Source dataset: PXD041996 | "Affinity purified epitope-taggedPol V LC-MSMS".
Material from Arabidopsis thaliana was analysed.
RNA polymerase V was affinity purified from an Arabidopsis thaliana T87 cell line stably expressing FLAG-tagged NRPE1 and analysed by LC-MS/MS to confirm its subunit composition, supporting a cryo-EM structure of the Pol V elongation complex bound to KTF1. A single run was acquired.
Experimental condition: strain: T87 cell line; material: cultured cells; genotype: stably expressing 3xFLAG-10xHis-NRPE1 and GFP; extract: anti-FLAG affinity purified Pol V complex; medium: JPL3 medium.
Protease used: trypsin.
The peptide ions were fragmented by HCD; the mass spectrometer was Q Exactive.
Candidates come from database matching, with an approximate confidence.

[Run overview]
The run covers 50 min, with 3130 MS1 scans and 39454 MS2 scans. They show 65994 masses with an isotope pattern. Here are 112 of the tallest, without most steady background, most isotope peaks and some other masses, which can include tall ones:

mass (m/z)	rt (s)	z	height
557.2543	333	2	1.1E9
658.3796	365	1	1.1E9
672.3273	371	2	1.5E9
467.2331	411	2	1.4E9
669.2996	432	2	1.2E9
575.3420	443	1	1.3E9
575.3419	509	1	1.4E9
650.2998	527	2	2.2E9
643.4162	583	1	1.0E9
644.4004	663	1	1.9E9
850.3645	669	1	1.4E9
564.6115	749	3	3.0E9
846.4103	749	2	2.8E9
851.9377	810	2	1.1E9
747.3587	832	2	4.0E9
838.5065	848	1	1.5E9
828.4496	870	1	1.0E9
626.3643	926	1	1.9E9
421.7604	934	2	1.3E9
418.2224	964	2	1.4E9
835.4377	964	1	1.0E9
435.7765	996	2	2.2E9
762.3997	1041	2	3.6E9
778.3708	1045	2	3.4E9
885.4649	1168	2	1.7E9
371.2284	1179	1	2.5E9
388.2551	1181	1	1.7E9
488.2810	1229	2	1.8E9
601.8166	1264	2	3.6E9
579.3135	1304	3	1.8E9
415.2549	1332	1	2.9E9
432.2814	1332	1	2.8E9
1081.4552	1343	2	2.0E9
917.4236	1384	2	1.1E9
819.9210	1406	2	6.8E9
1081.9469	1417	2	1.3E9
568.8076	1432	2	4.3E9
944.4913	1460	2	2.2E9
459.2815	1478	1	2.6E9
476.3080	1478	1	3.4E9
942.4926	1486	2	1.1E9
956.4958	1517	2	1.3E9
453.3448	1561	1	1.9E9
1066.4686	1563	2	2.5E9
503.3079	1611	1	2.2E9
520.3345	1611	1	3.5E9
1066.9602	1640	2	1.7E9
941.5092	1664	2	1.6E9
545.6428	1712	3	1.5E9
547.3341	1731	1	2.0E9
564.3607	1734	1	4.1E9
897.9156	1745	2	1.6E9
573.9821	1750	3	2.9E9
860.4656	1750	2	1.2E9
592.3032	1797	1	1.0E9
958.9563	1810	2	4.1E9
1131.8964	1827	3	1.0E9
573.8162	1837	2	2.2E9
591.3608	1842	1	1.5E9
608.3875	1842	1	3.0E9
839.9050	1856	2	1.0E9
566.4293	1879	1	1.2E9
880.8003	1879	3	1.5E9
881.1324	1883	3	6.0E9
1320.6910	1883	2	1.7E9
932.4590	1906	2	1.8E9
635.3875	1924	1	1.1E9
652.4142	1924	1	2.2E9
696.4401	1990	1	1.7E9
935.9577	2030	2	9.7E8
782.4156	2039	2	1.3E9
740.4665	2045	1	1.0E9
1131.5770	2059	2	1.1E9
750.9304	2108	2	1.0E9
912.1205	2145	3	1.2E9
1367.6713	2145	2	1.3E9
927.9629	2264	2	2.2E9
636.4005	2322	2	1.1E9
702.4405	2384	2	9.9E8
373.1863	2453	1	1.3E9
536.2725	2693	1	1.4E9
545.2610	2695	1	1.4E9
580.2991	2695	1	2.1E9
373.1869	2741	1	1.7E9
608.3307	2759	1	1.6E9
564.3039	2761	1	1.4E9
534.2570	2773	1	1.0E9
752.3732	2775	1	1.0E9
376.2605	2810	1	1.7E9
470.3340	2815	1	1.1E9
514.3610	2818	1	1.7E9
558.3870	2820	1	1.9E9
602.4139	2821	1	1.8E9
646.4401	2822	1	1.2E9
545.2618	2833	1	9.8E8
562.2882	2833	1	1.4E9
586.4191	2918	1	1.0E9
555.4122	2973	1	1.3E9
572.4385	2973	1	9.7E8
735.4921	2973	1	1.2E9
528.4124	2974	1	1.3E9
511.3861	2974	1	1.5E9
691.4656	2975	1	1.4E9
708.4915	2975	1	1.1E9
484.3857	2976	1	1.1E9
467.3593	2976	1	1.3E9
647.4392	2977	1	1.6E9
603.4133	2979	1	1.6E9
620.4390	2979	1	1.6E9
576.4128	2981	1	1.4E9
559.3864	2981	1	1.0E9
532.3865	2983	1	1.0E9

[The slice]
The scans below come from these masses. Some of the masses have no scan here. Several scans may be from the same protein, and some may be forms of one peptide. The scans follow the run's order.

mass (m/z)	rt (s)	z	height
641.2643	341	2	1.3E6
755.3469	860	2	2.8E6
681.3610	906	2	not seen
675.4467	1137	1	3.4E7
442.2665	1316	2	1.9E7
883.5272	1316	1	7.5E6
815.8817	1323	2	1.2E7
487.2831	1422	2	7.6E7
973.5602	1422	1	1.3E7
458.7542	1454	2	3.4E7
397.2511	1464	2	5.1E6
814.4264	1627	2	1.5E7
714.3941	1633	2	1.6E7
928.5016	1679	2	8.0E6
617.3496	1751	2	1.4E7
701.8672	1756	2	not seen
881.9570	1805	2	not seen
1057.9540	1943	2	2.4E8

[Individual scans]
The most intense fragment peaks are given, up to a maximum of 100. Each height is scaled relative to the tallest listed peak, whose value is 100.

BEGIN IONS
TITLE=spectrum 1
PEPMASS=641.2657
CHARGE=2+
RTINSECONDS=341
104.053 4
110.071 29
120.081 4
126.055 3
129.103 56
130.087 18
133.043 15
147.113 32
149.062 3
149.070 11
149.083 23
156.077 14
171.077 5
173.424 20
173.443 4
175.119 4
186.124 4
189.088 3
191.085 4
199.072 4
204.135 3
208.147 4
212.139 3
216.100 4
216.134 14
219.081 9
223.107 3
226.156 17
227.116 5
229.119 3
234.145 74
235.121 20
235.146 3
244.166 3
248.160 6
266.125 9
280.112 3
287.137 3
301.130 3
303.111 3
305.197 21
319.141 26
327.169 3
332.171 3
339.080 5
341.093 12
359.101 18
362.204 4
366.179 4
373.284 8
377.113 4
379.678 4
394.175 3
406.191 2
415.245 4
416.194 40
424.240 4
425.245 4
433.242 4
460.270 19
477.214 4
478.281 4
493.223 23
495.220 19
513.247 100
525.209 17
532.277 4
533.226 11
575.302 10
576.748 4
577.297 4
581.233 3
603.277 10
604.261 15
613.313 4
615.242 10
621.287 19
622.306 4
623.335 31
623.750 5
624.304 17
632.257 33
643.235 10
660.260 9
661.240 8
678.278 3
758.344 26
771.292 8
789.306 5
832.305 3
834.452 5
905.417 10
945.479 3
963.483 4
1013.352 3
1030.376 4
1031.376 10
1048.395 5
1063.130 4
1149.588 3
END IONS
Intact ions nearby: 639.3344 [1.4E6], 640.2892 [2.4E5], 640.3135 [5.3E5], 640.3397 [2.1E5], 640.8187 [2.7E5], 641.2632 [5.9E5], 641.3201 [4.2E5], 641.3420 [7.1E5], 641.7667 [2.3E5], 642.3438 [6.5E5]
Assignments:
y1 +K: 147.113
y2 +S: 234.145
y4 +GD: 406.191
y5 +S: 493.223
y6 +Q: 621.287
y7 +H: 758.344
y7(2+): 379.678
y8 +F: 905.417
y9(2+) +C[Carbamidomethyl]: 533.226
y10(2+) +S: 576.748
b3 +ESC[Carbamidomethyl]: 377.113
b5 +FH: 661.240
b6 +Q: 789.306
b9 +SGD: 1048.395
y1-H2O: 129.103
y1-NH3: 130.087
y2-H2O: 216.134
y6-H2O: 603.277
y6-NH3: 604.261
b2-H2O: 199.072
b3-H2O: 359.101
b5-H2O: 643.235
b6-H2O: 771.292
b9-H2O: 1030.376
a2: 189.088
p-H2O(2+): 632.257
imm. H: 110.071
imm. F: 120.081
imm. C(cam): 133.043
First choice: ESC[Carbamidomethyl]FHQSGDSK
Posterior probability: 99%

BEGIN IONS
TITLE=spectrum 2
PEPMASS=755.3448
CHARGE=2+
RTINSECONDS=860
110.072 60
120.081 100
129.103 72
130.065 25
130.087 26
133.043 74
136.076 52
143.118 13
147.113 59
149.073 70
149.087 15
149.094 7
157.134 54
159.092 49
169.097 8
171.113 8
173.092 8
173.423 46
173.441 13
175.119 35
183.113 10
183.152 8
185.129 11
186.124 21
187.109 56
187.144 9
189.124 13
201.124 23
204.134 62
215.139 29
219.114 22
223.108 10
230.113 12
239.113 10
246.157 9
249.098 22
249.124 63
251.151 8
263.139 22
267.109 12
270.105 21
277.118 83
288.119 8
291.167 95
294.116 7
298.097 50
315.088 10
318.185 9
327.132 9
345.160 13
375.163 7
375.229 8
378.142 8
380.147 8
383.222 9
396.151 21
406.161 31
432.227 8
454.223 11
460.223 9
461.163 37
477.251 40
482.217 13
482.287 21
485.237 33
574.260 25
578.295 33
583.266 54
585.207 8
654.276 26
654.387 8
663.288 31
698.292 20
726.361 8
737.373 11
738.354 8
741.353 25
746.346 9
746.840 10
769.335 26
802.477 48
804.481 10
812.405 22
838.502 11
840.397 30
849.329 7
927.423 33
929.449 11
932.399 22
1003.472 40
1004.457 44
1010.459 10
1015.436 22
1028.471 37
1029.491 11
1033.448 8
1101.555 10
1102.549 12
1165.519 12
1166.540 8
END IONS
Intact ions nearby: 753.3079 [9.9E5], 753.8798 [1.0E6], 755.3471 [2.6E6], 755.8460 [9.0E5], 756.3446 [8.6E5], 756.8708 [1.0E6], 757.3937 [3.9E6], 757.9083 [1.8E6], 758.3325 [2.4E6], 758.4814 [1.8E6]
Assignments:
y1 +K: 147.113
y2 +G: 204.134
y3 +S: 291.167
y4 +W: 477.251
y5 +T: 578.295
y6 +Y: 741.353
y7 +A: 812.405
y8 +D: 927.423
y9 +T: 1028.471
y10 +H: 1165.519
y11(2+) +C[Carbamidomethyl]: 663.288
b2 +AL: 185.129
b3 +C[Carbamidomethyl]: 345.160
b4 +H: 482.217
b5 +T: 583.266
b6 +D: 698.292
b7 +A: 769.335
b8 +Y: 932.399
b9 +T: 1033.448
y1-H2O: 129.103
y1-NH3: 130.087
y2-H2O: 186.124
y2-NH3: 187.109
y4-NH3: 460.223
y9-H2O: 1010.459
y10-H2O(2+): 574.260
y11-H2O(2+): 654.276
b9-H2O: 1015.436
a2: 157.134
a4: 454.223
p-H2O(2+): 746.346
p-NH3(2+): 746.840
internal HT: 239.113
internal C[Carbamidomethyl]H-CO: 270.105
internal TDA: 288.119
internal C[Carbamidomethyl]H: 298.097
imm. H: 110.072
imm. C(cam): 133.043
imm. Y: 136.076
imm. W: 159.092
First choice: ALC[Carbamidomethyl]HTDAYTWSGK
Posterior probability: 99%

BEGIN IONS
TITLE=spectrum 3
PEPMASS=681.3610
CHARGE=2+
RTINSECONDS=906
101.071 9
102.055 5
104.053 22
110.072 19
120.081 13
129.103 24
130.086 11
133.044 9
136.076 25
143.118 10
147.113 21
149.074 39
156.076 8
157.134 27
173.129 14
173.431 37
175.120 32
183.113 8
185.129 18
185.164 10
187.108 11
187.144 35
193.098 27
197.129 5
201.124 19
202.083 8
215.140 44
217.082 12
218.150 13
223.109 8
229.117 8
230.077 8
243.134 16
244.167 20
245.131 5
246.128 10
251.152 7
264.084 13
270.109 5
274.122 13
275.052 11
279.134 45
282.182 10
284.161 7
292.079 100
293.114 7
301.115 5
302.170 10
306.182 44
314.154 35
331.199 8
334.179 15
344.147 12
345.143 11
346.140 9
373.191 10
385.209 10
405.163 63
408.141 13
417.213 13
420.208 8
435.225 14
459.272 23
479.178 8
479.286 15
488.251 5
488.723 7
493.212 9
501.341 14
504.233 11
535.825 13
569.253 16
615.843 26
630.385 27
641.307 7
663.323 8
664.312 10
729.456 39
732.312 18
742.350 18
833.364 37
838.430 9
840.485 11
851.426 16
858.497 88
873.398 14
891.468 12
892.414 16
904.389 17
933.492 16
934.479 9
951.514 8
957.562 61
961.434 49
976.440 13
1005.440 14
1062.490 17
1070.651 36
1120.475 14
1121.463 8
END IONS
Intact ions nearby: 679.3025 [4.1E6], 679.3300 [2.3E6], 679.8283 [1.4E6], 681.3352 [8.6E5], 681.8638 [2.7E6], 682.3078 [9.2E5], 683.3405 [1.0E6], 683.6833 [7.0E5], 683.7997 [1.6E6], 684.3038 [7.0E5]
Assignments:
y1 +K: 147.113
y2 +A: 218.150
y4 +SD: 420.208
y8: 838.430
y9 +L: 951.514
y1-H2O: 129.103
y1-NH3: 130.086
y2-NH3: 201.124
y9-NH3: 934.479
imm. H: 110.072
imm. Y: 136.076
First choice: TATHLYAAISDAK
Posterior probability: 90%

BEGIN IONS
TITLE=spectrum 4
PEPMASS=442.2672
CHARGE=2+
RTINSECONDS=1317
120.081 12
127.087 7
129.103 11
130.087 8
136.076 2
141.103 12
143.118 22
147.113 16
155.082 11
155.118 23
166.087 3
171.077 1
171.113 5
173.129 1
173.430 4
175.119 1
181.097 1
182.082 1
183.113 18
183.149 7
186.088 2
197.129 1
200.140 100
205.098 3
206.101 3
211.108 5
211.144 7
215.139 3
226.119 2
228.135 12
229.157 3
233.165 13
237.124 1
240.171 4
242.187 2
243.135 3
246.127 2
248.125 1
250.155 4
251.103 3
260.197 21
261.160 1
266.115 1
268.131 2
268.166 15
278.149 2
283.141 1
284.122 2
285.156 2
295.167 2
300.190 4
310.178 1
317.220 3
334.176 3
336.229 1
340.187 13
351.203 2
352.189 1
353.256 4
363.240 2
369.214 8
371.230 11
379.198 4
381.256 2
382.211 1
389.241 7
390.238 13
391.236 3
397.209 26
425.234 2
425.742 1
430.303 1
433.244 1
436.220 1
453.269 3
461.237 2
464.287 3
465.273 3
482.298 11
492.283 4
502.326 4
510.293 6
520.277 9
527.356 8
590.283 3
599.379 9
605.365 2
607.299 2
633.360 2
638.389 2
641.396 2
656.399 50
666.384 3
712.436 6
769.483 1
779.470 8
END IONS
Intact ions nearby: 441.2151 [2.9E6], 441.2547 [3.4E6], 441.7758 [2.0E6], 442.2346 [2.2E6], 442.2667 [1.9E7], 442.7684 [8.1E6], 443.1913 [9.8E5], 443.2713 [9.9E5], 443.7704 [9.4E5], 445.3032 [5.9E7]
Assignments:
y1 +K: 147.113
y2 +I: 260.197
y3 +E: 389.241
y4 +L: 502.326
y5 +P: 599.379
y5(2+): 300.190
y6 +G: 656.399
y7 +I: 769.483
b2 +NI: 228.135
b3 +G: 285.156
b4 +P: 382.211
y1-H2O: 129.103
y1-NH3: 130.087
y2-H2O: 242.187
y3-H2O: 371.230
y6-H2O: 638.389
b2-NH3: 211.108
b3-NH3: 268.131
a2: 200.140
internal IGP: 268.166
internal PLE: 340.187
internal GPLE: 397.209
internal PLEI: 453.269
First choice: NIGPLEIK
Posterior probability: 99%

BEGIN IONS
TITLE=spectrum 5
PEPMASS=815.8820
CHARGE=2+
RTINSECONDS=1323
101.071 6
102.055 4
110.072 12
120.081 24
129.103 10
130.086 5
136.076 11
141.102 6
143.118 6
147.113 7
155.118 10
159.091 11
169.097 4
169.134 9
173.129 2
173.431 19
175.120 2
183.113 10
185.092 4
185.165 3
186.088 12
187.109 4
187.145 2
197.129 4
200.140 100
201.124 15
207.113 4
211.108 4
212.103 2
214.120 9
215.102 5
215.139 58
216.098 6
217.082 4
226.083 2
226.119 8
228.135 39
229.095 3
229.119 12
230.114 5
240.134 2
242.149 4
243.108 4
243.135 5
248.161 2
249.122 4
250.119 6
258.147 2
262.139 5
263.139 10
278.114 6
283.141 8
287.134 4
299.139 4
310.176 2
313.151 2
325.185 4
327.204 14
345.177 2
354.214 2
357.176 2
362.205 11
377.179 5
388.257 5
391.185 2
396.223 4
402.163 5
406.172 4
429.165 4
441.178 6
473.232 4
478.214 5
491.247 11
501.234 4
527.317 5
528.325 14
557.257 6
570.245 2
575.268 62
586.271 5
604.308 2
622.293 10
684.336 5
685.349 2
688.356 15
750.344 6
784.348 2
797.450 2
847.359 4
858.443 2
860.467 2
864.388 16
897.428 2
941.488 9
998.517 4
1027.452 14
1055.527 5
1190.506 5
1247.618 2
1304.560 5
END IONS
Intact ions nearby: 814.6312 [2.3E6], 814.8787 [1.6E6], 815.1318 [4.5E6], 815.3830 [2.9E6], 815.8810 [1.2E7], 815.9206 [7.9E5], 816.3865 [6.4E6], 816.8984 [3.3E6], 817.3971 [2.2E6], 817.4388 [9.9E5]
Assignments:
y1 +K: 147.113
y2 +T: 248.161
y3 +N: 362.205
y4 +E: 491.247
y5 +M: 622.293
y6 +Q: 750.344
y7 +N: 864.388
y8 +Y: 1027.452
y9 +Y: 1190.506
y10 +N: 1304.560
b2 +NI: 228.135
b3 +V: 327.204
b5 +NY: 604.308
y1-H2O: 129.103
y1-NH3: 130.086
y3-NH3: 345.177
y4-H2O: 473.232
y7-NH3: 847.359
b2-NH3: 211.108
b3-NH3: 310.176
a2: 200.140
internal YNQ: 406.172
internal NYY: 441.178
imm. Q: 101.071
imm. E: 102.055
imm. Y: 136.076
First choice: NIVNYYNQMENTK
Posterior probability: 99%

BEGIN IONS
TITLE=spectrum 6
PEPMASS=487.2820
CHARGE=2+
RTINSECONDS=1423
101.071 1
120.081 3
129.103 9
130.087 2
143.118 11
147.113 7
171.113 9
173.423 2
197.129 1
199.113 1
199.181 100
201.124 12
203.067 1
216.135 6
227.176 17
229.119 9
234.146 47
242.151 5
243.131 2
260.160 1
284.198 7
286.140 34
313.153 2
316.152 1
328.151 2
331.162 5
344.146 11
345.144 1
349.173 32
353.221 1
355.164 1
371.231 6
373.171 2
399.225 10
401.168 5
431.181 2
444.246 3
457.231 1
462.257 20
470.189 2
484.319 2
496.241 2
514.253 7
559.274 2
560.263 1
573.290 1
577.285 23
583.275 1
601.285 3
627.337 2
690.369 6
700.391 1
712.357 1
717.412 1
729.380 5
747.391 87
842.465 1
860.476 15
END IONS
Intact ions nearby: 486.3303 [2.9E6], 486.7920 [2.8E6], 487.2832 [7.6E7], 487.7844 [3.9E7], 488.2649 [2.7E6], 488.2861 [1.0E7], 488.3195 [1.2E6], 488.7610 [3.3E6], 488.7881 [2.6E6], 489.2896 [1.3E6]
Assignments:
y1 +K: 147.113
y2 +S: 234.146
y3 +D: 349.173
y4 +I: 462.257
y5 +D: 577.285
y6 +I: 690.369
y7 +G: 747.391
y8 +I: 860.476
b2 +II: 227.176
b3 +G: 284.198
y1-H2O: 129.103
y1-NH3: 130.087
y2-H2O: 216.135
y3-H2O: 331.162
y4-H2O: 444.246
y5-H2O: 559.274
y5-NH3: 560.263
y7-H2O: 729.380
y8-H2O: 842.465
a2: 199.181
internal IG-CO: 143.118
internal IG: 171.113
internal ID-CO: 201.124
internal DS: 203.067
internal ID: 229.119
internal GID: 286.140
internal IDS: 316.152
internal DID: 344.146
internal IGID: 399.225
internal DIDS: 431.181
internal IDID: 457.231
First choice: IIGIDIDSK
Posterior probability: 99%

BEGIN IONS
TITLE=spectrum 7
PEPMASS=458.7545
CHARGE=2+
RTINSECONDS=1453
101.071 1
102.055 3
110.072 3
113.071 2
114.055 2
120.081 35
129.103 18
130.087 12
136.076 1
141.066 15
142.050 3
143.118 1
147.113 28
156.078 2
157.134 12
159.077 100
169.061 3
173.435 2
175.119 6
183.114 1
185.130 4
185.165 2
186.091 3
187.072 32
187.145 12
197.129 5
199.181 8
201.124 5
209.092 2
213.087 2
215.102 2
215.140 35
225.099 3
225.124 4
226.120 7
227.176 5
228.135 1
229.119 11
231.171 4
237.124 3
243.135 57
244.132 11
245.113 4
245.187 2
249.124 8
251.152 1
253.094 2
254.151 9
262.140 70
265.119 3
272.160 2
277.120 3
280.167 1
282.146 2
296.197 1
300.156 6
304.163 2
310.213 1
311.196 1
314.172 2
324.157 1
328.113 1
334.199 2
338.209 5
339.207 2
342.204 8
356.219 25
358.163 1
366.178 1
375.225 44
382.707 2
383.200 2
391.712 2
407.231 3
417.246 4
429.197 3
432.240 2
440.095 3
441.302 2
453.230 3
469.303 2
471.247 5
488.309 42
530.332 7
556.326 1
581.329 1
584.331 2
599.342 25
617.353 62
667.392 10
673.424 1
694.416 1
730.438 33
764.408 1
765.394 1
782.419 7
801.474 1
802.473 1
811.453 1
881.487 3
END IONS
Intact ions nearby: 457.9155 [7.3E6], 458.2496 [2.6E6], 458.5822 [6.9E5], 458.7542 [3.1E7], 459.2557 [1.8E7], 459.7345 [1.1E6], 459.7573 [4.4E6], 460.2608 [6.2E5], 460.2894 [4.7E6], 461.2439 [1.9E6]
Assignments:
y1 +K: 147.113
y2 +D: 262.140
y3 +L: 375.225
y4 +L: 488.309
y5 +E: 617.353
y6 +I: 730.438
y7 +A: 801.474
b2 +DA: 187.072
b3 +I: 300.156
b4 +E: 429.197
y1-H2O: 129.103
y1-NH3: 130.087
y2-H2O: 244.132
y2-NH3: 245.113
y5-H2O: 599.342
b2-H2O: 169.061
b3-H2O: 282.146
a2: 159.077
a3: 272.160
internal AI-CO: 157.134
internal AI: 185.130
internal LL-CO: 199.181
internal LD-CO: 201.124
internal IE-CO: 215.140
internal IE-H2O: 225.124
internal LL: 227.176
internal LD: 229.119
internal IE: 243.135
internal AIE: 314.172
internal IEL-H2O: 338.209
internal LLD: 342.204
internal IEL: 356.219
internal IELL: 469.303
internal ELLD: 471.247
imm. E: 102.055
First choice: DAIELLDK
Posterior probability: 99%

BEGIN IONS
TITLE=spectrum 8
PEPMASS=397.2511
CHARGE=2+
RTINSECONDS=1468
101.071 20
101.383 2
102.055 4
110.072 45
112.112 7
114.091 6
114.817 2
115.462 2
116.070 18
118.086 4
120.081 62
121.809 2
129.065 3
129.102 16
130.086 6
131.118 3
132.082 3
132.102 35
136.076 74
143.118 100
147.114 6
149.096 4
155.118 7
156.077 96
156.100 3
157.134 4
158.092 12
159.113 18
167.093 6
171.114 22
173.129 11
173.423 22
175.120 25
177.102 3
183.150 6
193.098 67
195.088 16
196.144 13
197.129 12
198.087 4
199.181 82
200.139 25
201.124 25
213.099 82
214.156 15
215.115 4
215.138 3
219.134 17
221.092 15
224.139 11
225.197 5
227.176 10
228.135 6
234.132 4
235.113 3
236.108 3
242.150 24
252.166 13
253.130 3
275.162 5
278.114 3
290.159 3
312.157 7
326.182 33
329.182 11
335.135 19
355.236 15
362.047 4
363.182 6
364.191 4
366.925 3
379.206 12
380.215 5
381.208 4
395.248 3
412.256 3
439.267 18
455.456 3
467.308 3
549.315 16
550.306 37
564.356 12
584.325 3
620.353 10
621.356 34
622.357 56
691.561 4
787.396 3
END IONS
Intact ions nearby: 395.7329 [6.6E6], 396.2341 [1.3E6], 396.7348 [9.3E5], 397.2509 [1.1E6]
Assignments:
y1 +H: 156.077
y2 +G: 213.099
y3 +L: 326.182
y4 +L: 439.267
b2 +LI: 227.176
b3 +Q: 355.236
y2-H2O: 195.088
y5-NH3: 550.306
a2: 199.181
internal QLLG: 412.256
imm. Q: 101.071
imm. H: 110.072
First choice: LIQLLGH
Posterior probability: 95%

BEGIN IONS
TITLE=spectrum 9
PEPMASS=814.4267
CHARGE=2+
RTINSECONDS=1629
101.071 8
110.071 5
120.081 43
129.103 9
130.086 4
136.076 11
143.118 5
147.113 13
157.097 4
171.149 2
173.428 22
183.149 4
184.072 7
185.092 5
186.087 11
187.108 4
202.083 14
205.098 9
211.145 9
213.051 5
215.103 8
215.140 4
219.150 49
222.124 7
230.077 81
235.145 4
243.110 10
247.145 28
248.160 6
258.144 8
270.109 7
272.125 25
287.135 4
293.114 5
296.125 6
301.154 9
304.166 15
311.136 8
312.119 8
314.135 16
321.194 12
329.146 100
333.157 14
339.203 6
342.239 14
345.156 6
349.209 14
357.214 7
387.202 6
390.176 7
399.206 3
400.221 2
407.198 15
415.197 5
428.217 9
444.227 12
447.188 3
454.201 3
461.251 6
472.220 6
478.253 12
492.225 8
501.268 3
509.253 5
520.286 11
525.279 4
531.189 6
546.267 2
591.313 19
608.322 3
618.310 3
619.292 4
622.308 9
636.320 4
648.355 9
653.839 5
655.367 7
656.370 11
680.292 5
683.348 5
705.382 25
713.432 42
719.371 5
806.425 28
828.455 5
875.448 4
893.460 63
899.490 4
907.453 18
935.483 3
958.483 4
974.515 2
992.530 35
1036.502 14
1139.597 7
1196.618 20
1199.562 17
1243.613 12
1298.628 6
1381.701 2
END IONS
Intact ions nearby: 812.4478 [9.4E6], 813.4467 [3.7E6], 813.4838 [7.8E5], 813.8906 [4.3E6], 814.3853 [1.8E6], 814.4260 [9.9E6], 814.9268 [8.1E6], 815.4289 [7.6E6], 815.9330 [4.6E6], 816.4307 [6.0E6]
Assignments:
y1 +K: 147.113
y2 +T: 248.160
y3 +T: 349.209
y4 +E: 478.253
y6 +GL: 648.355
y7 +G: 705.382
y8 +T: 806.425
y9 +S: 893.460
y10 +V: 992.530
y11 +F: 1139.597
y12 +G: 1196.618
y14 +GQ: 1381.701
b2 +VF: 247.145
b3 +G: 304.166
b6 +QGF: 636.320
y1-H2O: 129.103
y1-NH3: 130.086
y9-H2O: 875.448
y10-H2O: 974.515
y13-H2O(2+): 653.839
b4-NH3: 415.197
b5-NH3: 472.220
b6-H2O: 618.310
b6-NH3: 619.292
a2: 219.150
a6: 608.322
internal GQG: 243.110
internal FGQ: 333.157
internal FGQG: 390.176
imm. Q: 101.071
imm. F: 120.081
First choice: VFGQGFVSTGGLETTK
Posterior probability: 99%

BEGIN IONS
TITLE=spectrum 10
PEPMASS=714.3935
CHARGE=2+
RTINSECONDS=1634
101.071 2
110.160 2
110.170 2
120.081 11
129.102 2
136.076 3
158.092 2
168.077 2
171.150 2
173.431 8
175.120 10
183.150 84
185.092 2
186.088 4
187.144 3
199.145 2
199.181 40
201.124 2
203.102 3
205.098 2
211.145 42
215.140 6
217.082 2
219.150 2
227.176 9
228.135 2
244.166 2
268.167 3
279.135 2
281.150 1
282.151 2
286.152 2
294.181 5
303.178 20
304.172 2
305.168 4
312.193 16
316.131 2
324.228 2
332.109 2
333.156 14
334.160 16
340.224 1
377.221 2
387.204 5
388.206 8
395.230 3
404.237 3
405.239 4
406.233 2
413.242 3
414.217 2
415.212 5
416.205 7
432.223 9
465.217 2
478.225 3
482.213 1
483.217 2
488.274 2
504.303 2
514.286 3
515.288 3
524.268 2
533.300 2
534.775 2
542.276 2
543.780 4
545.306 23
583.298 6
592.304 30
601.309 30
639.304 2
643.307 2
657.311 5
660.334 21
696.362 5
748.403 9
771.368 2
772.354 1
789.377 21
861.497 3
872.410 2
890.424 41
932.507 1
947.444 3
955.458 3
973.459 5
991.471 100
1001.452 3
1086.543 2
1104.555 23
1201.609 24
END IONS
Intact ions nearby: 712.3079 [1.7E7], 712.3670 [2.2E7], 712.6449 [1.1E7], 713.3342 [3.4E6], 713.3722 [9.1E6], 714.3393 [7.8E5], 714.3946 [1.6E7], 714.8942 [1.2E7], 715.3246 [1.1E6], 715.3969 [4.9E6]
Assignments:
y1 +R: 175.120
y2 +Q: 303.178
y3 +E: 432.223
y4 +L: 545.306
y5 +D: 660.334
y6 +E: 789.377
y7 +T: 890.424
y8 +T: 991.471
y9 +L: 1104.555
y10 +P: 1201.609
y10(2+): 601.309
b2 +LI: 227.176
b3 +P: 324.228
y1-NH3: 158.092
y2-NH3: 286.152
y5-NH3: 643.307
y6-H2O: 771.368
y6-NH3: 772.354
y7-H2O: 872.410
y8-H2O: 973.459
y9-H2O: 1086.543
y9-H2O(2+): 543.780
y10-H2O(2+): 592.304
a2: 199.181
internal IP-CO: 183.150
internal TT-H2O: 185.092
internal LT-CO: 187.144
internal TT: 203.102
internal IP: 211.145
internal LT: 215.140
internal PLT-H2O: 294.181
internal PLT: 312.193
internal PLTT: 413.242
internal PLTTED: 657.311
imm. Q: 101.071
First choice: LIPLTTEDLEQR
Posterior probability: 99%

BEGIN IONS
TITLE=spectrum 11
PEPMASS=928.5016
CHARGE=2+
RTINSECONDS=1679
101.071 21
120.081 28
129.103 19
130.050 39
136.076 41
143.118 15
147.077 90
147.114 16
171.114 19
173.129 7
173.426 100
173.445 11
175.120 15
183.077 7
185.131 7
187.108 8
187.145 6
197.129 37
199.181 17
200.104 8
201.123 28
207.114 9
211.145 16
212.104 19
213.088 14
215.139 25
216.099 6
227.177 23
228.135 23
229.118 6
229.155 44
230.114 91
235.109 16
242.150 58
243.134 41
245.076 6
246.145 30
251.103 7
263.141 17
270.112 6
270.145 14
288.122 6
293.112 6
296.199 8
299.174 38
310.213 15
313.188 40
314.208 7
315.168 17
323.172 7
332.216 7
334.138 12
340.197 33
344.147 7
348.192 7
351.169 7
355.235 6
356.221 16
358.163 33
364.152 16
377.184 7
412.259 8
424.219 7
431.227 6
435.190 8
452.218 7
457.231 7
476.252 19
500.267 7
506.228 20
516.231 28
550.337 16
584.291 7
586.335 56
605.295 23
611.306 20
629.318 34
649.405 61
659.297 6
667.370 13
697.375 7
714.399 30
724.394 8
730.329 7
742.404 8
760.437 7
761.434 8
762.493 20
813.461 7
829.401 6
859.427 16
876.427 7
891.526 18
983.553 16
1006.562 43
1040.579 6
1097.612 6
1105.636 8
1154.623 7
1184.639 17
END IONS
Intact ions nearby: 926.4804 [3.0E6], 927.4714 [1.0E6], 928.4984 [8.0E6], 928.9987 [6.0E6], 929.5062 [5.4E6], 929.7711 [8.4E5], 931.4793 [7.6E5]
Assignments:
y1 +Q: 147.077
y2 +V: 246.145
b3 +AAV: 242.150
b4 +A: 313.188
b5 +Y: 476.252
b6 +E: 605.295
b11: 1154.623
y1-NH3: 130.050
y2-H2O: 228.135
y2-NH3: 229.118
y3-NH3: 344.147
imm. Q: 101.071
imm. Y: 136.076
First choice: AAVAYEPNKPLVIEDVQ
Posterior probability: 90%

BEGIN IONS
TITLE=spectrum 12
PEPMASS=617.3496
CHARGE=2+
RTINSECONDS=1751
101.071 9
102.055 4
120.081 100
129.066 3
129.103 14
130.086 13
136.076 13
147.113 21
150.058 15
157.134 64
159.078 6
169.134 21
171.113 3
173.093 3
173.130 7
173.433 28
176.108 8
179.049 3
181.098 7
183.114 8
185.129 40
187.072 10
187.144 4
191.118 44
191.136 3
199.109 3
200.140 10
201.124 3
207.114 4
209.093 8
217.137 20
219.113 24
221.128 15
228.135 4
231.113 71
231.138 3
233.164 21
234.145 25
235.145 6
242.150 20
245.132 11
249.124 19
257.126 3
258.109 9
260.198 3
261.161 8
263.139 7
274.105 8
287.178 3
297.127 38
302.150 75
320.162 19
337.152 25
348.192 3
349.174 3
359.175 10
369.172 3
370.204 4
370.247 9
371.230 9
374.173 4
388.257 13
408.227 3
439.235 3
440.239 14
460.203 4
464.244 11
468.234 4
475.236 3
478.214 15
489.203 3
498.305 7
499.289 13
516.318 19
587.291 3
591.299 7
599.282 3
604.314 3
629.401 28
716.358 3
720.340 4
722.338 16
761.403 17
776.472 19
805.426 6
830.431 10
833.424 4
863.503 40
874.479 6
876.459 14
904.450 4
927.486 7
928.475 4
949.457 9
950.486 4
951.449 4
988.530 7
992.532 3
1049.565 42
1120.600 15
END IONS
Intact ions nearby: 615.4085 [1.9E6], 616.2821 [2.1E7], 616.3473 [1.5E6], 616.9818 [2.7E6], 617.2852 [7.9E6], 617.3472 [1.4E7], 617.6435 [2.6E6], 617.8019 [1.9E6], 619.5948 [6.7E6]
Assignments:
y1 +K: 147.113
y2 +L: 260.198
y3 +Q: 388.257
y4 +Q: 516.318
y5 +L: 629.401
y6 +F: 776.472
y7 +S: 863.503
y8 +E: 992.532
y9 +G: 1049.565
y10 +A: 1120.600
b2 +LA: 185.129
b3 +G: 242.150
y1-H2O: 129.103
y1-NH3: 130.086
y3-H2O: 370.247
y3-NH3: 371.230
y4-H2O: 498.305
y4-NH3: 499.289
b6-H2O: 587.291
a2: 157.134
internal AGE: 258.109
internal GES: 274.105
internal SFL: 348.192
imm. Q: 101.071
imm. E: 102.055
imm. F: 120.081
First choice: LAGESFLQQLK
Posterior probability: 99%

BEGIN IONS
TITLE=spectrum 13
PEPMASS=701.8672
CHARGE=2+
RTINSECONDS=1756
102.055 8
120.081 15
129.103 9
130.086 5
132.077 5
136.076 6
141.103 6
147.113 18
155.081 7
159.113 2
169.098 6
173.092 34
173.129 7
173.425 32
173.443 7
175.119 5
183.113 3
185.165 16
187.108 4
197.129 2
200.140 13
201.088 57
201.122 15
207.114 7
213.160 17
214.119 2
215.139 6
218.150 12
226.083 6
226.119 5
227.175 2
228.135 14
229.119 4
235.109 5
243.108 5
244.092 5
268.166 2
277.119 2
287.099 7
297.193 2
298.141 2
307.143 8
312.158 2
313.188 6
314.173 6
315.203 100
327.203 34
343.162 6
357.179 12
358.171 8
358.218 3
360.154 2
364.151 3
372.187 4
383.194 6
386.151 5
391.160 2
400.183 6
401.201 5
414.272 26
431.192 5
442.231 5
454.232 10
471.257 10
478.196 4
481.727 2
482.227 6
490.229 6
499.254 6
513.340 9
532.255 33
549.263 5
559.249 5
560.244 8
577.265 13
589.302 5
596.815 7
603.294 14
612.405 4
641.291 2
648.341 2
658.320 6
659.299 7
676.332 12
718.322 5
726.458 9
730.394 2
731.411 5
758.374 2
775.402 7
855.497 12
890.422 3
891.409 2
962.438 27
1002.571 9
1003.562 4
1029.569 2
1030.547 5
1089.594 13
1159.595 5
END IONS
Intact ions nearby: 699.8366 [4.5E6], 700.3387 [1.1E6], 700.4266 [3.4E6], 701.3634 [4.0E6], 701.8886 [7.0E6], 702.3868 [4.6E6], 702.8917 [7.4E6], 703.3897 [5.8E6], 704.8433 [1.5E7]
Assignments:
y1 +K: 147.113
y2 +C[Carbamidomethyl]: 307.143
y4 +PQ: 532.255
y5 +A: 603.294
y6 +D: 718.322
y8 +PF: 962.438
y8(2+): 481.727
b2 +VL: 213.160
b3 +N: 327.203
y1-H2O: 129.103
y1-NH3: 130.086
a2: 185.165
internal PFD: 360.154
internal PQC[Carbamidomethyl]: 386.151
internal PFDA: 431.192
imm. F: 120.081
y8(2+) isotope: 482.227
First choice: VLNLPFDAPQC[Carbamidomethyl]K at M+1
Posterior probability: 99%

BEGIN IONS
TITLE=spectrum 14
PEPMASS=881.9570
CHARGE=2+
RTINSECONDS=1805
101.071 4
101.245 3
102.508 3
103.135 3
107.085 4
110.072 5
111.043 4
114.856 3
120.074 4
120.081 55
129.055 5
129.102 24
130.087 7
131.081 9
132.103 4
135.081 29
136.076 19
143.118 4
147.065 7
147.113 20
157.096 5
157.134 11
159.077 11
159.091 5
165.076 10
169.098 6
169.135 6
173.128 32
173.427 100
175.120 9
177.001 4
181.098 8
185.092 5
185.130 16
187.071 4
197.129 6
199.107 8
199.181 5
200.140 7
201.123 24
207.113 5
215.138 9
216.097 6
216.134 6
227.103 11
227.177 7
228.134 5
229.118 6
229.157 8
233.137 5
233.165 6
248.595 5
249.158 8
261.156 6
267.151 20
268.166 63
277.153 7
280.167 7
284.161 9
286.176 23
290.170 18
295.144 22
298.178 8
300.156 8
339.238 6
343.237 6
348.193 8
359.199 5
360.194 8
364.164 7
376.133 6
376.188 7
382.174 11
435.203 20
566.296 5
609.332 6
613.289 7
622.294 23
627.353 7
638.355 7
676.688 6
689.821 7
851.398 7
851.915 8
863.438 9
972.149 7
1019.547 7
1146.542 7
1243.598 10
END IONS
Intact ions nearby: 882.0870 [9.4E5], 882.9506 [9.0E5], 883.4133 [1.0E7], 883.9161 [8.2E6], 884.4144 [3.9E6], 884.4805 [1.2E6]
Assignments: none made
First choice: unassigned

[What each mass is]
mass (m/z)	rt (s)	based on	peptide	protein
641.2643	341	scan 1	ESC[Carbamidomethyl]FHQSGDSK	NMT1 (or a close relative)
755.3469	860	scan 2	ALC[Carbamidomethyl]HTDAYTWSGK	ADH2
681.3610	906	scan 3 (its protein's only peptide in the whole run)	TATHLYAAISDAK	BIG2 (rests on one peptide)
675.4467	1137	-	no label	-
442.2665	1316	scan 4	NIGPLEIK	GH3.15
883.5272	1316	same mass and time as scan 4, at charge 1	NIGPLEIK	GH3.15
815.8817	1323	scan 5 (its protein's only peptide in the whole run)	NIVNYYNQMENTK	Large ribosomal subunit protein uL4m (A0A654EZG3) (rests on one peptide)
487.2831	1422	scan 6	IIGIDIDSK	ADH2
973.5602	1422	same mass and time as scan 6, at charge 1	IIGIDIDSK	ADH2
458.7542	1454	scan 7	DAIELLDK	PCMP-H66
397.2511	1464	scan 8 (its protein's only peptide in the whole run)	LIQLLGH	IMPA3 (rests on one peptide)
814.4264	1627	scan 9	VFGQGFVSTGGLETTK	NMT1
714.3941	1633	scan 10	LIPLTTEDLEQR	GH3.15
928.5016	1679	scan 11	AAVAYEPNKPLVIEDVQ	ADH2
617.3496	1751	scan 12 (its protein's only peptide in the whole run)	LAGESFLQQLK	F22I13.140 (rests on one peptide)
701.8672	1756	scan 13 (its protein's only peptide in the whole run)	VLNLPFDAPQC[Carbamidomethyl]K at M+1	F22I13.140 (rests on one peptide)
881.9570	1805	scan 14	no label	-
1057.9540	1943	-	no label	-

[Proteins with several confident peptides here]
- Scans 1 and 9: 2 peptides of Phosphoethanolamine N-methyltransferase 1 (NMT1, Q9FR44). These scans cover residues 158-168 and 257-272 of its 491 residues. 1 of the peptides could also come from a close relative.
- Scans 2, 6 and 11: 3 peptides of Alcohol dehydrogenase class-3 (ADH2, Q96533). These scans cover residues 12-28, 45-57 and 222-230 of its 379 residues.
- Scans 4 and 10: 2 peptides of Indole-3-acetic acid-amido synthetase GH3.15 (GH3.15, Q8GZ29). These scans cover residues 107-118 and 524-531 of its 595 residues.
- Scans 12 and 13: 2 peptides of Uncharacterized protein AT4g38370 (F22I13.140, Q9SVE8). These scans cover residues 52-62 and 91-102 of its 261 residues.